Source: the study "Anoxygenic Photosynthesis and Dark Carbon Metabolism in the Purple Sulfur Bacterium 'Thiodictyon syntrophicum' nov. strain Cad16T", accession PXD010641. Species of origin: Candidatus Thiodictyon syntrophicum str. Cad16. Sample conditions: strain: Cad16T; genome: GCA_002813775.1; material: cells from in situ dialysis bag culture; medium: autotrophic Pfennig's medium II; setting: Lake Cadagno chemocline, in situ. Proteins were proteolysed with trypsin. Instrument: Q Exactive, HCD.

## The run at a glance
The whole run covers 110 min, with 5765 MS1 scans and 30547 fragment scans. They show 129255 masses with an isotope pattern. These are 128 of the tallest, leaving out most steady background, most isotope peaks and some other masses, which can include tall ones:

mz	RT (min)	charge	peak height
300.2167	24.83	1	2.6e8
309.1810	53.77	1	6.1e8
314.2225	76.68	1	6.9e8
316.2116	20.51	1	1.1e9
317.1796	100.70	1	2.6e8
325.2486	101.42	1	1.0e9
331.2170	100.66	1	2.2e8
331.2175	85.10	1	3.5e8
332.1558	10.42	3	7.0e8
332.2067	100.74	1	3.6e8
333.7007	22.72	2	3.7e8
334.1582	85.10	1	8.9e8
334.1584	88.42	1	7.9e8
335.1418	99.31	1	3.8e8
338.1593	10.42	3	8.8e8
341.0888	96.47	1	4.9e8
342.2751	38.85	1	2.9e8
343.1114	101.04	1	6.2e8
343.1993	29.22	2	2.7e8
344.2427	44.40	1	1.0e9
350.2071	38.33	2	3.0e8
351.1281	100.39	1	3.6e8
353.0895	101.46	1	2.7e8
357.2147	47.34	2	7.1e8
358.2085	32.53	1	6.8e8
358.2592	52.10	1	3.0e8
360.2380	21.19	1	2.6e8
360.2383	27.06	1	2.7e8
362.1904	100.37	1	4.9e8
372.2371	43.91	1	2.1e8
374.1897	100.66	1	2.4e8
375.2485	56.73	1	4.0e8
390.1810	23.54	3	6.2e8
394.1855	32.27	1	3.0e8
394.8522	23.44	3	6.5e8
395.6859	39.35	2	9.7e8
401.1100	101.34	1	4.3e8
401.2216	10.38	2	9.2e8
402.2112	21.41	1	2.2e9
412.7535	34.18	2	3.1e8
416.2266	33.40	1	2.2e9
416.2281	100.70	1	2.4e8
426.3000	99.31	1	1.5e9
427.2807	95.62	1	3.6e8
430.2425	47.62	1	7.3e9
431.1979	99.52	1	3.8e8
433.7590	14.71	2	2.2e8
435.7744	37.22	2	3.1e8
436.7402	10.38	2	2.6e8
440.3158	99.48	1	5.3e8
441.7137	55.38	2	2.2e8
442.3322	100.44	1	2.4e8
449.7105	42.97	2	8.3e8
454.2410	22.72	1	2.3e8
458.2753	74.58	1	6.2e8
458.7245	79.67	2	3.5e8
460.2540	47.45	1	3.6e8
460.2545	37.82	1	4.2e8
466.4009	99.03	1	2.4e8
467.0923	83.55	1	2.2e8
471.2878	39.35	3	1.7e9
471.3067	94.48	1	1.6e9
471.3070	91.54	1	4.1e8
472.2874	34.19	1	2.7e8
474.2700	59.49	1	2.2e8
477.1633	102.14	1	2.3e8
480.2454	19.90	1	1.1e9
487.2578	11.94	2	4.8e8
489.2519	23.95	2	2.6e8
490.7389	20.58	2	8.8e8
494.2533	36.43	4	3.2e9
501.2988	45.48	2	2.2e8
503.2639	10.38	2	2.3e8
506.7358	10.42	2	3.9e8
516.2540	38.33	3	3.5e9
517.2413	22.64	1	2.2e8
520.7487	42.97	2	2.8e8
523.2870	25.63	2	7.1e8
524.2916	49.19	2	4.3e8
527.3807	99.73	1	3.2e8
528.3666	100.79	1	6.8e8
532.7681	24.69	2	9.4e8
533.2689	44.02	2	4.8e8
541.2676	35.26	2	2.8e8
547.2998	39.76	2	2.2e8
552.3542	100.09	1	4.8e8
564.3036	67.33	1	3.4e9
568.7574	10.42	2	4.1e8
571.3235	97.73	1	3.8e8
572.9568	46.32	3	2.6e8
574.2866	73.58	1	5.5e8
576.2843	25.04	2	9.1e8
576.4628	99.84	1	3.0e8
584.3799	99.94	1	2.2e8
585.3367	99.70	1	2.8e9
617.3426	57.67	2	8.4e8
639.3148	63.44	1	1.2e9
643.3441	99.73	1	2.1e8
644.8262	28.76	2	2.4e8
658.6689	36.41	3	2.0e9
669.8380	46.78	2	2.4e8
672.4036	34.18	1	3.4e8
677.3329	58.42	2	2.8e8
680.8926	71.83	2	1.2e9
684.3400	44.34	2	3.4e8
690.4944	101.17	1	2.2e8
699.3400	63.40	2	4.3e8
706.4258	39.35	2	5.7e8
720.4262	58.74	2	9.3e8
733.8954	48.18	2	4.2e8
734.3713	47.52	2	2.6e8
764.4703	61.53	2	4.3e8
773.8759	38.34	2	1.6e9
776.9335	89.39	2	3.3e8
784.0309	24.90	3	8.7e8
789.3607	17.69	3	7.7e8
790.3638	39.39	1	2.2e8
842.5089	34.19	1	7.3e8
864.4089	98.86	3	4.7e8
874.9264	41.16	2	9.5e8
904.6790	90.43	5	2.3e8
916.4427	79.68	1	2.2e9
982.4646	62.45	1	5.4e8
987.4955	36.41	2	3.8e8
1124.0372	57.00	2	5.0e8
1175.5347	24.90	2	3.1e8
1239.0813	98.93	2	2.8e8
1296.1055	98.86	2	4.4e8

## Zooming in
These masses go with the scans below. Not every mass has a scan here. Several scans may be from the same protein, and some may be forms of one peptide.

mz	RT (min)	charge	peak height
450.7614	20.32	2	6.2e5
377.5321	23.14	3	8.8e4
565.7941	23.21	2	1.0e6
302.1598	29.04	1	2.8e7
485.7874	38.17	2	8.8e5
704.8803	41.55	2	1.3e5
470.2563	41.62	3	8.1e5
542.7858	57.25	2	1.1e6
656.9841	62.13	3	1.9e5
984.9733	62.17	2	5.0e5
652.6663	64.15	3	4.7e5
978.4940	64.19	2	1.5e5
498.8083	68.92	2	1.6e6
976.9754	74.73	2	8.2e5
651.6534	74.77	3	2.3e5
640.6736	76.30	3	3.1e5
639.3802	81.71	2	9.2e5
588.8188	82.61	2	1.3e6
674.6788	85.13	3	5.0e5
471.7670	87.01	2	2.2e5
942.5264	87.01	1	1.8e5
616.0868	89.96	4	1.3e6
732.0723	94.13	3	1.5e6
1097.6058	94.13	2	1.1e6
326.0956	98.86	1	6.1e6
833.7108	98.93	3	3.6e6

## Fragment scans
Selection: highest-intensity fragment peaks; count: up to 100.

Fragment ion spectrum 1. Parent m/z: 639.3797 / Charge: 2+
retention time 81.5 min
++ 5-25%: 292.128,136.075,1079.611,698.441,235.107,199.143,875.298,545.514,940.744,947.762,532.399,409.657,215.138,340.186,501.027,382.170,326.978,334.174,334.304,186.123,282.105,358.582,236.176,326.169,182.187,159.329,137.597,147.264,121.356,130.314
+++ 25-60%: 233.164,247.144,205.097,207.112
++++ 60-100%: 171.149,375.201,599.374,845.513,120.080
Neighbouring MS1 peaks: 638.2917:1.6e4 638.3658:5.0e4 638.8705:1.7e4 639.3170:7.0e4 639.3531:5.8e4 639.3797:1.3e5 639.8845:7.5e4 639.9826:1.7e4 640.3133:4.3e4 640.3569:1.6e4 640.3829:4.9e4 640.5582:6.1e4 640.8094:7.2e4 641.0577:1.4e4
Best hit: VVYAFVPEIIK
Assignment confidence: leaning
Protein: Circularly permuted ATP-grasp type 2 domain-containing protein (THSYN_02800, A0A2K8U375, Candidatus Thiodictyon), if the peptide is right
Fragment annotation:
- a2, 171.149
- y5, 599.374
- y7, 845.513
- immonium F, 120.080
- immonium Y, 136.075
- y9, 1079.611
- y6, 698.441
- b2, 199.143
- int(PEI), 340.186
- int(VYA), 334.174
- int(VPE), 326.169

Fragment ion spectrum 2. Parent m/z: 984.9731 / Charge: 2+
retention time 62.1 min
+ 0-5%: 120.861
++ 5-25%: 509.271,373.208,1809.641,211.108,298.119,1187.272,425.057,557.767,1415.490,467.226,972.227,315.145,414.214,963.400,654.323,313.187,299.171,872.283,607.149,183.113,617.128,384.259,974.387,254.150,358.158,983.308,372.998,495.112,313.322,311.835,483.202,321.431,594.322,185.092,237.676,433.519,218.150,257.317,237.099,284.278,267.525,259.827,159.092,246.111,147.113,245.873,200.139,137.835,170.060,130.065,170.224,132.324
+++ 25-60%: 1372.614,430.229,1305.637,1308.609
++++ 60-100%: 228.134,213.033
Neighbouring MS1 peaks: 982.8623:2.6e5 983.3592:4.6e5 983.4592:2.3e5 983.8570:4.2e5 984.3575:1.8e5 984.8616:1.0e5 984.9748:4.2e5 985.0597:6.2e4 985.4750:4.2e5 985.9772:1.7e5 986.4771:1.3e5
Best hit: VGAALNAPDM(ox)ATFYTPDAK
Assignment confidence: fairly confident
Protein: Alkene reductase (THSYN_01595, A0A2K8U2Y7, Candidatus Thiodictyon)
Fragment annotation:
- b3, 228.134
- y12, 1372.614
- y4, 430.229
- y12-CH4SO, 1308.609
- b6-NH3, 509.271
- int(GAAL), 313.187
- b4, 299.171
- y2, 218.150
- y1, 147.113
- a3, 200.139

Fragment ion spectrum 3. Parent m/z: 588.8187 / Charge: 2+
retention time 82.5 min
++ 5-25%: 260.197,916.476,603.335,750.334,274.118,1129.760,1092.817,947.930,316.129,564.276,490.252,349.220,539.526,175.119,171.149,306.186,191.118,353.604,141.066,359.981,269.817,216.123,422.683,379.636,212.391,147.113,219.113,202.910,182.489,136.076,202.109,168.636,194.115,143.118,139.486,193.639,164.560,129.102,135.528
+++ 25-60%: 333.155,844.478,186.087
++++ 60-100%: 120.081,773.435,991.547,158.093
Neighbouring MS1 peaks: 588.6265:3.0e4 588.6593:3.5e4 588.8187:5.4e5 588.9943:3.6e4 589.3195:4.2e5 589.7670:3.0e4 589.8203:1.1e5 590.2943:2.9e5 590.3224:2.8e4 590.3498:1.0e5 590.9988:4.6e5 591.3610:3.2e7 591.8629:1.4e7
Best hit: NAFAGLLDDLK
Assignment confidence: confident
Protein: Circularly permuted ATP-grasp type 2 domain-containing protein (THSYN_02800, A0A2K8U375, Candidatus Thiodictyon)
Fragment annotation:
- immonium F, 120.081
- y7, 773.435
- y9, 991.547
- a2, 158.093
- b3, 333.155
- y8, 844.478
- b2, 186.087
- y2, 260.197
- y5, 603.335
- b3-NH3, 316.129
- y4, 490.252
- int(AF-CO), 191.118
- y1, 147.113
- int(AF), 219.113
- y1-H2O, 129.102

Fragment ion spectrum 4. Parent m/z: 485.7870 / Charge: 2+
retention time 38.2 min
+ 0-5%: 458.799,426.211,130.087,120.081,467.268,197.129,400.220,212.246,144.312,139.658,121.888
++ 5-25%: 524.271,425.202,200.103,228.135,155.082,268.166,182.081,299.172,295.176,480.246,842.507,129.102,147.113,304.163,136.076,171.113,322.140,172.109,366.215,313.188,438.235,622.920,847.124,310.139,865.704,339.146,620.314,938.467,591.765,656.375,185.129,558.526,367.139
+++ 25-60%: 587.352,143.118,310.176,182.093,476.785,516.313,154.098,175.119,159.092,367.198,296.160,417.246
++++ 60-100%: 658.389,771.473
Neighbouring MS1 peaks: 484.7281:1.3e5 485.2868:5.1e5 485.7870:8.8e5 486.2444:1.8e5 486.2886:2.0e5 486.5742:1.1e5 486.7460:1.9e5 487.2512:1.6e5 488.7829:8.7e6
Best hit: QAIAAVIER
Assignment confidence: confident
Protein: DNA-binding protein (THSYN_12850, A0A2K8U837, Candidatus Thiodictyon)
Fragment annotation:
- y6, 658.389
- y7, 771.473
- y5, 587.352
- int(AV-CO), 143.118
- b2-H2O, 182.093
- p-H2O++, 476.785
- y4, 516.313
- y1, 175.119
- b4-NH3, 367.198
- b3-NH3, 296.160
- y3, 417.246
- b2, 200.103
- b3-H2O, 295.176
- y8, 842.507
- y2, 304.163
- int(AV), 171.113
- a2, 172.109
- b4-H2O, 366.215
- b3, 313.188
- b5-NH3, 438.235
- int(AI), 185.129
- y3-NH3, 400.220

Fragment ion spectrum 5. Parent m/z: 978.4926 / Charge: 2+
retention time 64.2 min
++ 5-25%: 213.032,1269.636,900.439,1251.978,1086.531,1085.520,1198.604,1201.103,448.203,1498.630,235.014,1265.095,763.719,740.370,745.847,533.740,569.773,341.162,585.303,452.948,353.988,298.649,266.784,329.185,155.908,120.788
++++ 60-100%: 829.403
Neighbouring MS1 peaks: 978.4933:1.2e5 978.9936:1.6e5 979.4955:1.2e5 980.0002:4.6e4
Best hit: AWTAGTVALANAPGAGVADDK
Assignment confidence: fairly confident
Protein: Circularly permuted ATP-grasp type 2 domain-containing protein (THSYN_02800, A0A2K8U375, Candidatus Thiodictyon)
Fragment annotation:
- y9, 829.403
- y14, 1269.636
- y10, 900.439
- y12 isotope, 1086.531
- y12, 1085.520
- y13, 1198.604
- y4, 448.203
- b8-H2O, 740.370
- b3-H2O, 341.162

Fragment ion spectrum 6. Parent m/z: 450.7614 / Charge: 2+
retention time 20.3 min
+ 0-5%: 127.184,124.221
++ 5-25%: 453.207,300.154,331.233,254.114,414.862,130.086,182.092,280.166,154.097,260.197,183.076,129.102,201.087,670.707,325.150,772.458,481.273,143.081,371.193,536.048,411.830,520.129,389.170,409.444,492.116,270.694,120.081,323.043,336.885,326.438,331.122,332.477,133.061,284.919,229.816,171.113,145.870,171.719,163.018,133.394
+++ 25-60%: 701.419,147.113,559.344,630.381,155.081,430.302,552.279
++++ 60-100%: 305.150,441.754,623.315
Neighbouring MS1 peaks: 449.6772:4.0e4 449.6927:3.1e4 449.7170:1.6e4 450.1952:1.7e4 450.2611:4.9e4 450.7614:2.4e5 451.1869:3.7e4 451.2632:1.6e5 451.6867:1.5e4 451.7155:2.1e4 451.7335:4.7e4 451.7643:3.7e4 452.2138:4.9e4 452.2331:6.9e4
Best hit: QAAAEVAIK
Assignment confidence: confident
Protein: Circularly permuted ATP-grasp type 2 domain-containing protein (THSYN_02800, A0A2K8U375, Candidatus Thiodictyon)
Fragment annotation:
- p-H2O++, 441.754
- b7-H2O, 623.315
- y7, 701.419
- y1, 147.113
- y5, 559.344
- y6, 630.381
- y4, 430.302
- b6-H2O, 552.279
- b5-H2O, 453.207
- int(AEV), 300.154
- y3, 331.233
- b3-NH3, 254.114
- y1-NH3, 130.086
- b2-H2O, 182.092
- y2, 260.197
- b2-NH3, 183.076
- y1-H2O, 129.102
- int(AE), 201.087
- b4-NH3, 325.150
- y8, 772.458
- int(AA), 143.081
- int(AAEV), 371.193
- int(VA), 171.113

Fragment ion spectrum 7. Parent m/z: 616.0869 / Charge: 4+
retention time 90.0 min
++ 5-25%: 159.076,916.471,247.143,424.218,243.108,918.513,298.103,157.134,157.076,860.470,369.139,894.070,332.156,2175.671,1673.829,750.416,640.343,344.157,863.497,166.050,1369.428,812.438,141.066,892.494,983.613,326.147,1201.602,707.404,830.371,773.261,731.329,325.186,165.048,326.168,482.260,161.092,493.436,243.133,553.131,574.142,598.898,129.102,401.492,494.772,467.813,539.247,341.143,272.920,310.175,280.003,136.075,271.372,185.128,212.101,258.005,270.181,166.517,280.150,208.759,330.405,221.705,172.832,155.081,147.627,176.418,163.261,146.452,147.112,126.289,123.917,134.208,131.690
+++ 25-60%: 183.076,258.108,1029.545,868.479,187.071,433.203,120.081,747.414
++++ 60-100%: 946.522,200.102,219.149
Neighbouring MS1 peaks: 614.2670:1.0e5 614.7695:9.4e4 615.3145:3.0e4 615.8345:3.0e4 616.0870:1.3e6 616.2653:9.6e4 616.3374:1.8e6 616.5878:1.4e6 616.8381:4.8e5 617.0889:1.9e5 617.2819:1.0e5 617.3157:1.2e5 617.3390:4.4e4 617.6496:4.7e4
Best hit: AQADALGVLETLHLLVQQHNYK
Assignment confidence: fairly confident
Protein: Hemerythrin (THSYN_04950, A0A2K8U4A1, Candidatus Thiodictyon)
Fragment annotation:
- y16++, 946.522
- b2, 200.102
- b2-NH3, 183.076
- int(ADA), 258.108
- y8, 1029.545
- y14++, 868.479
- y12++, 747.414
- y3, 424.218
- b4-NH3, 369.139
- y10++, 640.343
- y1-H2O, 129.102
- y2, 310.175
- immonium Y, 136.075
- int(LGV), 270.181
- y1, 147.112

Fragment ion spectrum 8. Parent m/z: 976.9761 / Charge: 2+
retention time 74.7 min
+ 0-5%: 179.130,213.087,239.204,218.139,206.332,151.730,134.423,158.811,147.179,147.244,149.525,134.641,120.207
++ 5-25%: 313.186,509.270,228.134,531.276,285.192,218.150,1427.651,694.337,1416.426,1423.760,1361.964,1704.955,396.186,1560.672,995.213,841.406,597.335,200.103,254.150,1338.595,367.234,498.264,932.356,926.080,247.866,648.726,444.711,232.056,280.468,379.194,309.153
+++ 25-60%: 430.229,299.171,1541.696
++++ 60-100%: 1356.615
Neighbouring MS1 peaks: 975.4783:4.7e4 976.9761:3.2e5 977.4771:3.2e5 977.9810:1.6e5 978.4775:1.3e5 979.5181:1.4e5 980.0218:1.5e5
Relative to scan 2, this peptide measures about 15.99 Da lighter. Recurring here: scan 2's b3, b4, y2 and y4. Shifted by that mass: scan 2's y12 to 1356.615.
Best hit: VGAALNAPDMATFYTPDAK
Assignment confidence: confident
Protein: Alkene reductase (THSYN_01595, A0A2K8U2Y7, Candidatus Thiodictyon)
Fragment annotation:
- y12, 1356.615
- y4, 430.229
- b4, 299.171
- y14, 1541.696
- int(GAAL), 313.186
- b6-NH3, 509.270
- b3, 228.134
- y5, 531.276
- y2, 218.150
- y13, 1427.651
- y6, 694.337
- y7, 841.406
- b7, 597.335
- int(GAA), 200.103
- y12-H2O, 1338.595
- int(PD), 213.087

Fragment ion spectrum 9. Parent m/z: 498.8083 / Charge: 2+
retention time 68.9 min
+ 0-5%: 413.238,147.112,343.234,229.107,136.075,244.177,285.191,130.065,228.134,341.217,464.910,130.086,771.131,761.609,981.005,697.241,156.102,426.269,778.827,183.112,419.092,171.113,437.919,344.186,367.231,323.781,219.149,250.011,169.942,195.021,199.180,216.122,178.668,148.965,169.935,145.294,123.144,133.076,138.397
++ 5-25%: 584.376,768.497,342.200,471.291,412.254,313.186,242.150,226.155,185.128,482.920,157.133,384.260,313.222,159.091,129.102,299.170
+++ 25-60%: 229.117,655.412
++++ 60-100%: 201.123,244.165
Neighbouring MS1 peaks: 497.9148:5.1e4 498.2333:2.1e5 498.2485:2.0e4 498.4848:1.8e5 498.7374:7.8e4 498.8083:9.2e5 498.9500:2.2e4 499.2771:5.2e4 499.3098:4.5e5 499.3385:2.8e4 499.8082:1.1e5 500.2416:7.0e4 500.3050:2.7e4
Best hit: DLIALGAVPK
Assignment confidence: confident
Protein: DNA-binding protein (THSYN_12850, A0A2K8U837, Candidatus Thiodictyon)
Fragment annotation:
- a2, 201.123
- y2, 244.165
- b2, 229.117
- y7, 655.412
- y6, 584.376
- y8, 768.497
- b3, 342.200
- y5, 471.291
- int(ALGA), 313.186
- int(ALG), 242.150
- y2-H2O, 226.155
- int(IA), 185.128
- int(IA-CO), 157.133
- y1-H2O, 129.102
- b4, 413.238
- y1, 147.112
- y3, 343.234
- int(GAV), 228.134
- int(LGAV), 341.217
- y1-NH3, 130.086
- int(LG), 171.113

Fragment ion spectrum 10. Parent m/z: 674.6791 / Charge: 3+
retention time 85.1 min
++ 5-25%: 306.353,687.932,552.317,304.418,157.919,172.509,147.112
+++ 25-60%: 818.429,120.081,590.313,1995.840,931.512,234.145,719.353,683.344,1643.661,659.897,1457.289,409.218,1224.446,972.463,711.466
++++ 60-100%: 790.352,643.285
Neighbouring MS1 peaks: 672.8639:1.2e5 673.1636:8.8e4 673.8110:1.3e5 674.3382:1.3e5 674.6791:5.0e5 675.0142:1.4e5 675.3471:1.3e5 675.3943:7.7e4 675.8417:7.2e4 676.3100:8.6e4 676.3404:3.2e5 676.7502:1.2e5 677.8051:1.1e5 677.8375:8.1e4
Best hit: HQYDVFISTLVENEISK
Assignment confidence: confident
Protein: DNA-binding protein (THSYN_12850, A0A2K8U837, Candidatus Thiodictyon)
Fragment annotation:
- b6, 790.352
- b5, 643.285
- y7, 818.429
- immonium F, 120.081
- y5, 590.313
- y8, 931.512
- y2, 234.145
- y6, 719.353
- b8-H2O, 972.463
- y1, 147.112

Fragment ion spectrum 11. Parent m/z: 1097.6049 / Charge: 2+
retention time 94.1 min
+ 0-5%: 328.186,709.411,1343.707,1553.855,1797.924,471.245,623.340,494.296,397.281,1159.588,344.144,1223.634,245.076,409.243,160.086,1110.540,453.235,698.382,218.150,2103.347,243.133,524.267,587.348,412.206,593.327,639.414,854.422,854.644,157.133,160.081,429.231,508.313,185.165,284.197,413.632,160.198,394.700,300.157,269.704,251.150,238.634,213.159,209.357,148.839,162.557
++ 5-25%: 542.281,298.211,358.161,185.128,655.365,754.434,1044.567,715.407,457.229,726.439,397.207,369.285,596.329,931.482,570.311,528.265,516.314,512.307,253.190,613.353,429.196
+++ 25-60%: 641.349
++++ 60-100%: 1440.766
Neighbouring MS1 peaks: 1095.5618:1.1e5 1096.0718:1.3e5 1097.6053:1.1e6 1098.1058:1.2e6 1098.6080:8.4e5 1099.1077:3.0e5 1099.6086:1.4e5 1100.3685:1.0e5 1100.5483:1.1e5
Best hit: LALVDEIPALDITDQANALAK
Assignment confidence: confident
Protein: DNA-binding protein (THSYN_12850, A0A2K8U837, Candidatus Thiodictyon)
Fragment annotation:
- y14, 1440.766
- b6, 641.349
- b3, 298.211
- int(DEI), 358.161
- b2, 185.128
- b7, 754.434
- y10, 1044.567
- y7, 715.407
- int(LVDE), 457.229
- a7, 726.439
- int(PALD), 397.207
- a4, 369.285
- y9, 931.482
- y5, 516.314
- b5, 512.307
- a6, 613.353
- int(LVD), 328.186
- y13, 1343.707
- y15, 1553.855
- y17, 1797.924
- b6-H2O, 623.340
- b5-H2O, 494.296
- b4, 397.281
- y11, 1159.588
- int(VDE), 344.144
- int(DE), 245.076
- y7-NH3, 698.382
- y2, 218.150
- int(EI), 243.133
- y6, 587.348
- a2, 157.133
- int(LV-CO), 185.165
- int(ALV), 284.197
- int(ALD), 300.157
- int(LV), 213.159

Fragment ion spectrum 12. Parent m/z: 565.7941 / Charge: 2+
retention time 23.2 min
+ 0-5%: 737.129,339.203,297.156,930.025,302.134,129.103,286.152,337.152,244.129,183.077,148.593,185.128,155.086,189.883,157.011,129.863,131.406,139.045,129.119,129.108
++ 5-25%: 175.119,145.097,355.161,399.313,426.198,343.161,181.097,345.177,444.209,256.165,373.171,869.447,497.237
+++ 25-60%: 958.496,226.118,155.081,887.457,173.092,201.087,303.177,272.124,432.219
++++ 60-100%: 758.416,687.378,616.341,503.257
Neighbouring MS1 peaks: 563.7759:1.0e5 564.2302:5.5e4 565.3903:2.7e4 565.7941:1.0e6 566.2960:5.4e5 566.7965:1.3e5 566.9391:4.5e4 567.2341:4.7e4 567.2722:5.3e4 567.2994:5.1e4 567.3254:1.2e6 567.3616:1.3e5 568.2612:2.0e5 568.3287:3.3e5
Best hit: ATAEAALAEQR
Assignment confidence: confident
Protein: Alkene reductase (THSYN_01595, A0A2K8U2Y7, Candidatus Thiodictyon)
Fragment annotation:
- y7, 758.416
- y6, 687.378
- y5, 616.341
- y4, 503.257
- y9, 958.496
- b3-H2O, 226.118
- b2-H2O, 155.081
- y8, 887.457
- b2, 173.092
- int(AE), 201.087
- y2, 303.177
- int(AEA), 272.124
- y3, 432.219
- y1, 175.119
- a2, 145.097
- b4-H2O, 355.161
- b5-H2O, 426.198
- int(AEAA), 343.161
- a4, 345.177
- b5, 444.209
- int(AAL), 256.165
- b4, 373.171
- y8-H2O, 869.447
- b6-H2O, 497.237
- int(TAE), 302.134
- y2-NH3, 286.152
- b3, 244.129
- int(AE-H2O), 183.077
- int(AL), 185.128

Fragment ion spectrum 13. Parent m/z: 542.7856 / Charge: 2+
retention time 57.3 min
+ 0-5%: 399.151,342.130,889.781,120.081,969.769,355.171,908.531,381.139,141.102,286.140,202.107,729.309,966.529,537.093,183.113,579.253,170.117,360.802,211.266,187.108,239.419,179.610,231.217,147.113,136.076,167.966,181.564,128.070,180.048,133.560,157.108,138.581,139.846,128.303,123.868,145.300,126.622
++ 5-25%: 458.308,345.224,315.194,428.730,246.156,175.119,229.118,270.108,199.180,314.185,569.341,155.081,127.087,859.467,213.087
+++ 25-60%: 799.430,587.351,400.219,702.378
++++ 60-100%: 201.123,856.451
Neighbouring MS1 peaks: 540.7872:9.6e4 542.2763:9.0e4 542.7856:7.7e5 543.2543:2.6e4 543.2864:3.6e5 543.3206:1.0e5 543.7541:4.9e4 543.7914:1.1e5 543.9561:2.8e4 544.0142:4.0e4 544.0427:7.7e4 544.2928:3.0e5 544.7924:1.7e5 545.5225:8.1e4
Best hit: DLGPDELVAR
Assignment confidence: confident
Protein: Circularly permuted ATP-grasp type 2 domain-containing protein (THSYN_02800, A0A2K8U375, Candidatus Thiodictyon)
Fragment annotation:
- a2, 201.123
- y8, 856.451
- y7, 799.430
- y5, 587.351
- y7++, 400.219
- y6, 702.378
- y4, 458.308
- y3, 345.224
- y8++, 428.730
- y2, 246.156
- y1, 175.119
- b2, 229.118
- int(GPD), 270.108
- y5-H2O, 569.341
- int(GP), 155.081
- int(GP-CO), 127.087
- int(PD), 213.087
- int(GPDE), 399.151
- int(PDE), 342.130
- b3, 286.140
- y1-H2O, 157.108

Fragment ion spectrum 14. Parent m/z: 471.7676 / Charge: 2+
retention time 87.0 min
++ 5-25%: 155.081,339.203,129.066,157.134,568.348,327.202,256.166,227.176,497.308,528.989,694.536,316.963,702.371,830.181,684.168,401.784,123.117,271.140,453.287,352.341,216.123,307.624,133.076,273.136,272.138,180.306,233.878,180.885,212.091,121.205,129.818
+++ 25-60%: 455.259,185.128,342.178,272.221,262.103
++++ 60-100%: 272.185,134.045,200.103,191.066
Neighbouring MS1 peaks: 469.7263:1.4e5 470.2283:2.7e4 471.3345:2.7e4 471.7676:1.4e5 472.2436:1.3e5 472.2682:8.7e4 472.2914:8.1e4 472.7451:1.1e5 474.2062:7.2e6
Best hit: GAAIAALLAGD
Assignment confidence: confident
Protein: Hemerythrin (THSYN_04950, A0A2K8U4A1, Candidatus Thiodictyon)
Fragment annotation:
- y1, 134.045
- b3, 200.103
- y2, 191.066
- b6, 455.259
- y3, 262.103
- b2, 129.066
- b7, 568.348
- int(AAIA), 327.202
- int(AAI), 256.166

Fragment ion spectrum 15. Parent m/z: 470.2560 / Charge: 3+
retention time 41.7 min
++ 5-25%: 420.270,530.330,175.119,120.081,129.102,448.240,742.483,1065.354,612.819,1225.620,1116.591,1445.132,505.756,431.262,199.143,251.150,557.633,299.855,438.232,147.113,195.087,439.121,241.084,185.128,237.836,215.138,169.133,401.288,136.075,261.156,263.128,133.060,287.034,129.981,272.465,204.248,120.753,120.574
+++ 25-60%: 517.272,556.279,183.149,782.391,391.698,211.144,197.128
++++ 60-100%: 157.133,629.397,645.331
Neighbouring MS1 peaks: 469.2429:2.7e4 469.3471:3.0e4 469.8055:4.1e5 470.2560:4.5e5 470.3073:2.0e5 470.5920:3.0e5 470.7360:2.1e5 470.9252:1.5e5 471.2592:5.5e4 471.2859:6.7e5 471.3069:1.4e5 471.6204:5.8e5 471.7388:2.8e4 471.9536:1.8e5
Best hit: ALLTDLHQAAAER
Assignment confidence: confident
Protein: Hemerythrin (THSYN_04950, A0A2K8U4A1, Candidatus Thiodictyon)
Fragment annotation:
- a2, 157.133
- y6, 645.331
- y5, 517.272
- y10++, 556.279
- y7, 782.391
- y7++, 391.698
- y1, 175.119
- y8++, 448.240
- y11++, 612.819
- y9++, 505.756
- int(LH), 251.150
- b8-NH3++, 438.232
- b2, 185.128
- int(LT), 215.138
Probably co-isolated: VPIVVAVNK, 2+, precursor 469.81. Ions: y1 147.113, b2 197.128, y2 261.156, y4 431.262, y5 530.330, y6 629.397, y7 742.483

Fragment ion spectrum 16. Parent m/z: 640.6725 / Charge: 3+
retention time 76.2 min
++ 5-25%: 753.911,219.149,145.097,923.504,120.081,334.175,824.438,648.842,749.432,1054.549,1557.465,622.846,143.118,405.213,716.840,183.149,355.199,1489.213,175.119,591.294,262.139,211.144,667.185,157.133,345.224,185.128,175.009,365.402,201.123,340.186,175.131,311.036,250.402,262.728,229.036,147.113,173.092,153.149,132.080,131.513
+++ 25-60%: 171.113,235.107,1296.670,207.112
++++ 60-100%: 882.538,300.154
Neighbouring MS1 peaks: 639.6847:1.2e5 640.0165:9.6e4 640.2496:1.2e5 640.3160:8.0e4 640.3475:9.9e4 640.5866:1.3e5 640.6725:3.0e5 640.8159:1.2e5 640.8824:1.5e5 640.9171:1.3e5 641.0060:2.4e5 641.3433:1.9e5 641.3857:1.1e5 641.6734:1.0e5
Best hit: VAENPIEIMVAEHAQLR
Assignment confidence: confident
Protein: Hemerythrin (THSYN_04950, A0A2K8U4A1, Candidatus Thiodictyon)
Fragment annotation:
- b3, 300.154
- b2, 171.113
- b12, 1296.670
- y13++, 753.911
- y8, 923.504
- y7, 824.438
- y11++, 648.842
- y9, 1054.549
- a2, 143.118
- y1, 175.119
- int(PIE), 340.186

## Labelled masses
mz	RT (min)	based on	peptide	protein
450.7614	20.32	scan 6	QAAAEVAIK	Circularly permuted ATP-grasp type 2 domain-containing protein (A0A2K8U375)
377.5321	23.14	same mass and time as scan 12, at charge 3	ATAEAALAEQR	Alkene reductase (A0A2K8U2Y7)
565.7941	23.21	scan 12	ATAEAALAEQR	Alkene reductase (A0A2K8U2Y7)
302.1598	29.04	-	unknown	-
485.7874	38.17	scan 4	QAIAAVIER	DNA-binding protein (A0A2K8U837)
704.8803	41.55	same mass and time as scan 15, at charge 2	ALLTDLHQAAAER	Hemerythrin (A0A2K8U4A1)
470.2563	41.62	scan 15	ALLTDLHQAAAER	Hemerythrin (A0A2K8U4A1)
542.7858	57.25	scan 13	DLGPDELVAR	Circularly permuted ATP-grasp type 2 domain-containing protein (A0A2K8U375)
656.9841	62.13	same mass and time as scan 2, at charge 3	VGAALNAPDM(ox)ATFYTPDAK	Alkene reductase (A0A2K8U2Y7)
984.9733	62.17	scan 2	VGAALNAPDM(ox)ATFYTPDAK	Alkene reductase (A0A2K8U2Y7)
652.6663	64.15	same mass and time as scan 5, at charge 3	AWTAGTVALANAPGAGVADDK	Circularly permuted ATP-grasp type 2 domain-containing protein (A0A2K8U375)
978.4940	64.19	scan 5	AWTAGTVALANAPGAGVADDK	Circularly permuted ATP-grasp type 2 domain-containing protein (A0A2K8U375)
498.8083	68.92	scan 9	DLIALGAVPK	DNA-binding protein (A0A2K8U837)
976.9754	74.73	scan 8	VGAALNAPDMATFYTPDAK	Alkene reductase (A0A2K8U2Y7)
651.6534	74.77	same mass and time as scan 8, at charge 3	VGAALNAPDMATFYTPDAK	Alkene reductase (A0A2K8U2Y7)
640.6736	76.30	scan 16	VAENPIEIMVAEHAQLR	Hemerythrin (A0A2K8U4A1)
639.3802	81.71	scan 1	VVYAFVPEIIK (uncertain)	Circularly permuted ATP-grasp type 2 domain-containing protein (A0A2K8U375), if the peptide is right
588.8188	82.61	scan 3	NAFAGLLDDLK	Circularly permuted ATP-grasp type 2 domain-containing protein (A0A2K8U375)
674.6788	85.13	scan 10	HQYDVFISTLVENEISK	DNA-binding protein (A0A2K8U837)
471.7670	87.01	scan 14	GAAIAALLAGD	Hemerythrin (A0A2K8U4A1)
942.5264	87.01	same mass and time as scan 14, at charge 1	GAAIAALLAGD	Hemerythrin (A0A2K8U4A1)
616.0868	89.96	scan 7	AQADALGVLETLHLLVQQHNYK	Hemerythrin (A0A2K8U4A1)
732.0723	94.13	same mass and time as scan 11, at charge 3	LALVDEIPALDITDQANALAK	DNA-binding protein (A0A2K8U837)
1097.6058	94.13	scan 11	LALVDEIPALDITDQANALAK	DNA-binding protein (A0A2K8U837)
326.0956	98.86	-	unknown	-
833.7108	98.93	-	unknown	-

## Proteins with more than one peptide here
- Scans 2, 8 and 12: 2 peptides of Alkene reductase (THSYN_01595, A0A2K8U2Y7, Candidatus Thiodictyon). These scans cover residues 298-308 and 330-348 of its 358 residues.
- Scans 3, 5, 6 and 13: 4 peptides of Circularly permuted ATP-grasp type 2 domain-containing protein (THSYN_02800, A0A2K8U375, Candidatus Thiodictyon). These scans cover residues 26-55 and 307-327 of its 480 residues. Scan 1 may belong here too.
- Scans 4, 9, 10 and 11: 4 peptides of DNA-binding protein (THSYN_12850, A0A2K8U837, Candidatus Thiodictyon). These scans cover residues 41-57, 67-97 and 132-140 of its 156 residues.
- Scans 7, 14, 15 and 16: 4 peptides of Hemerythrin (THSYN_04950, A0A2K8U4A1, Candidatus Thiodictyon). These scans cover residues 67-118 and 135-145 of its 145 residues.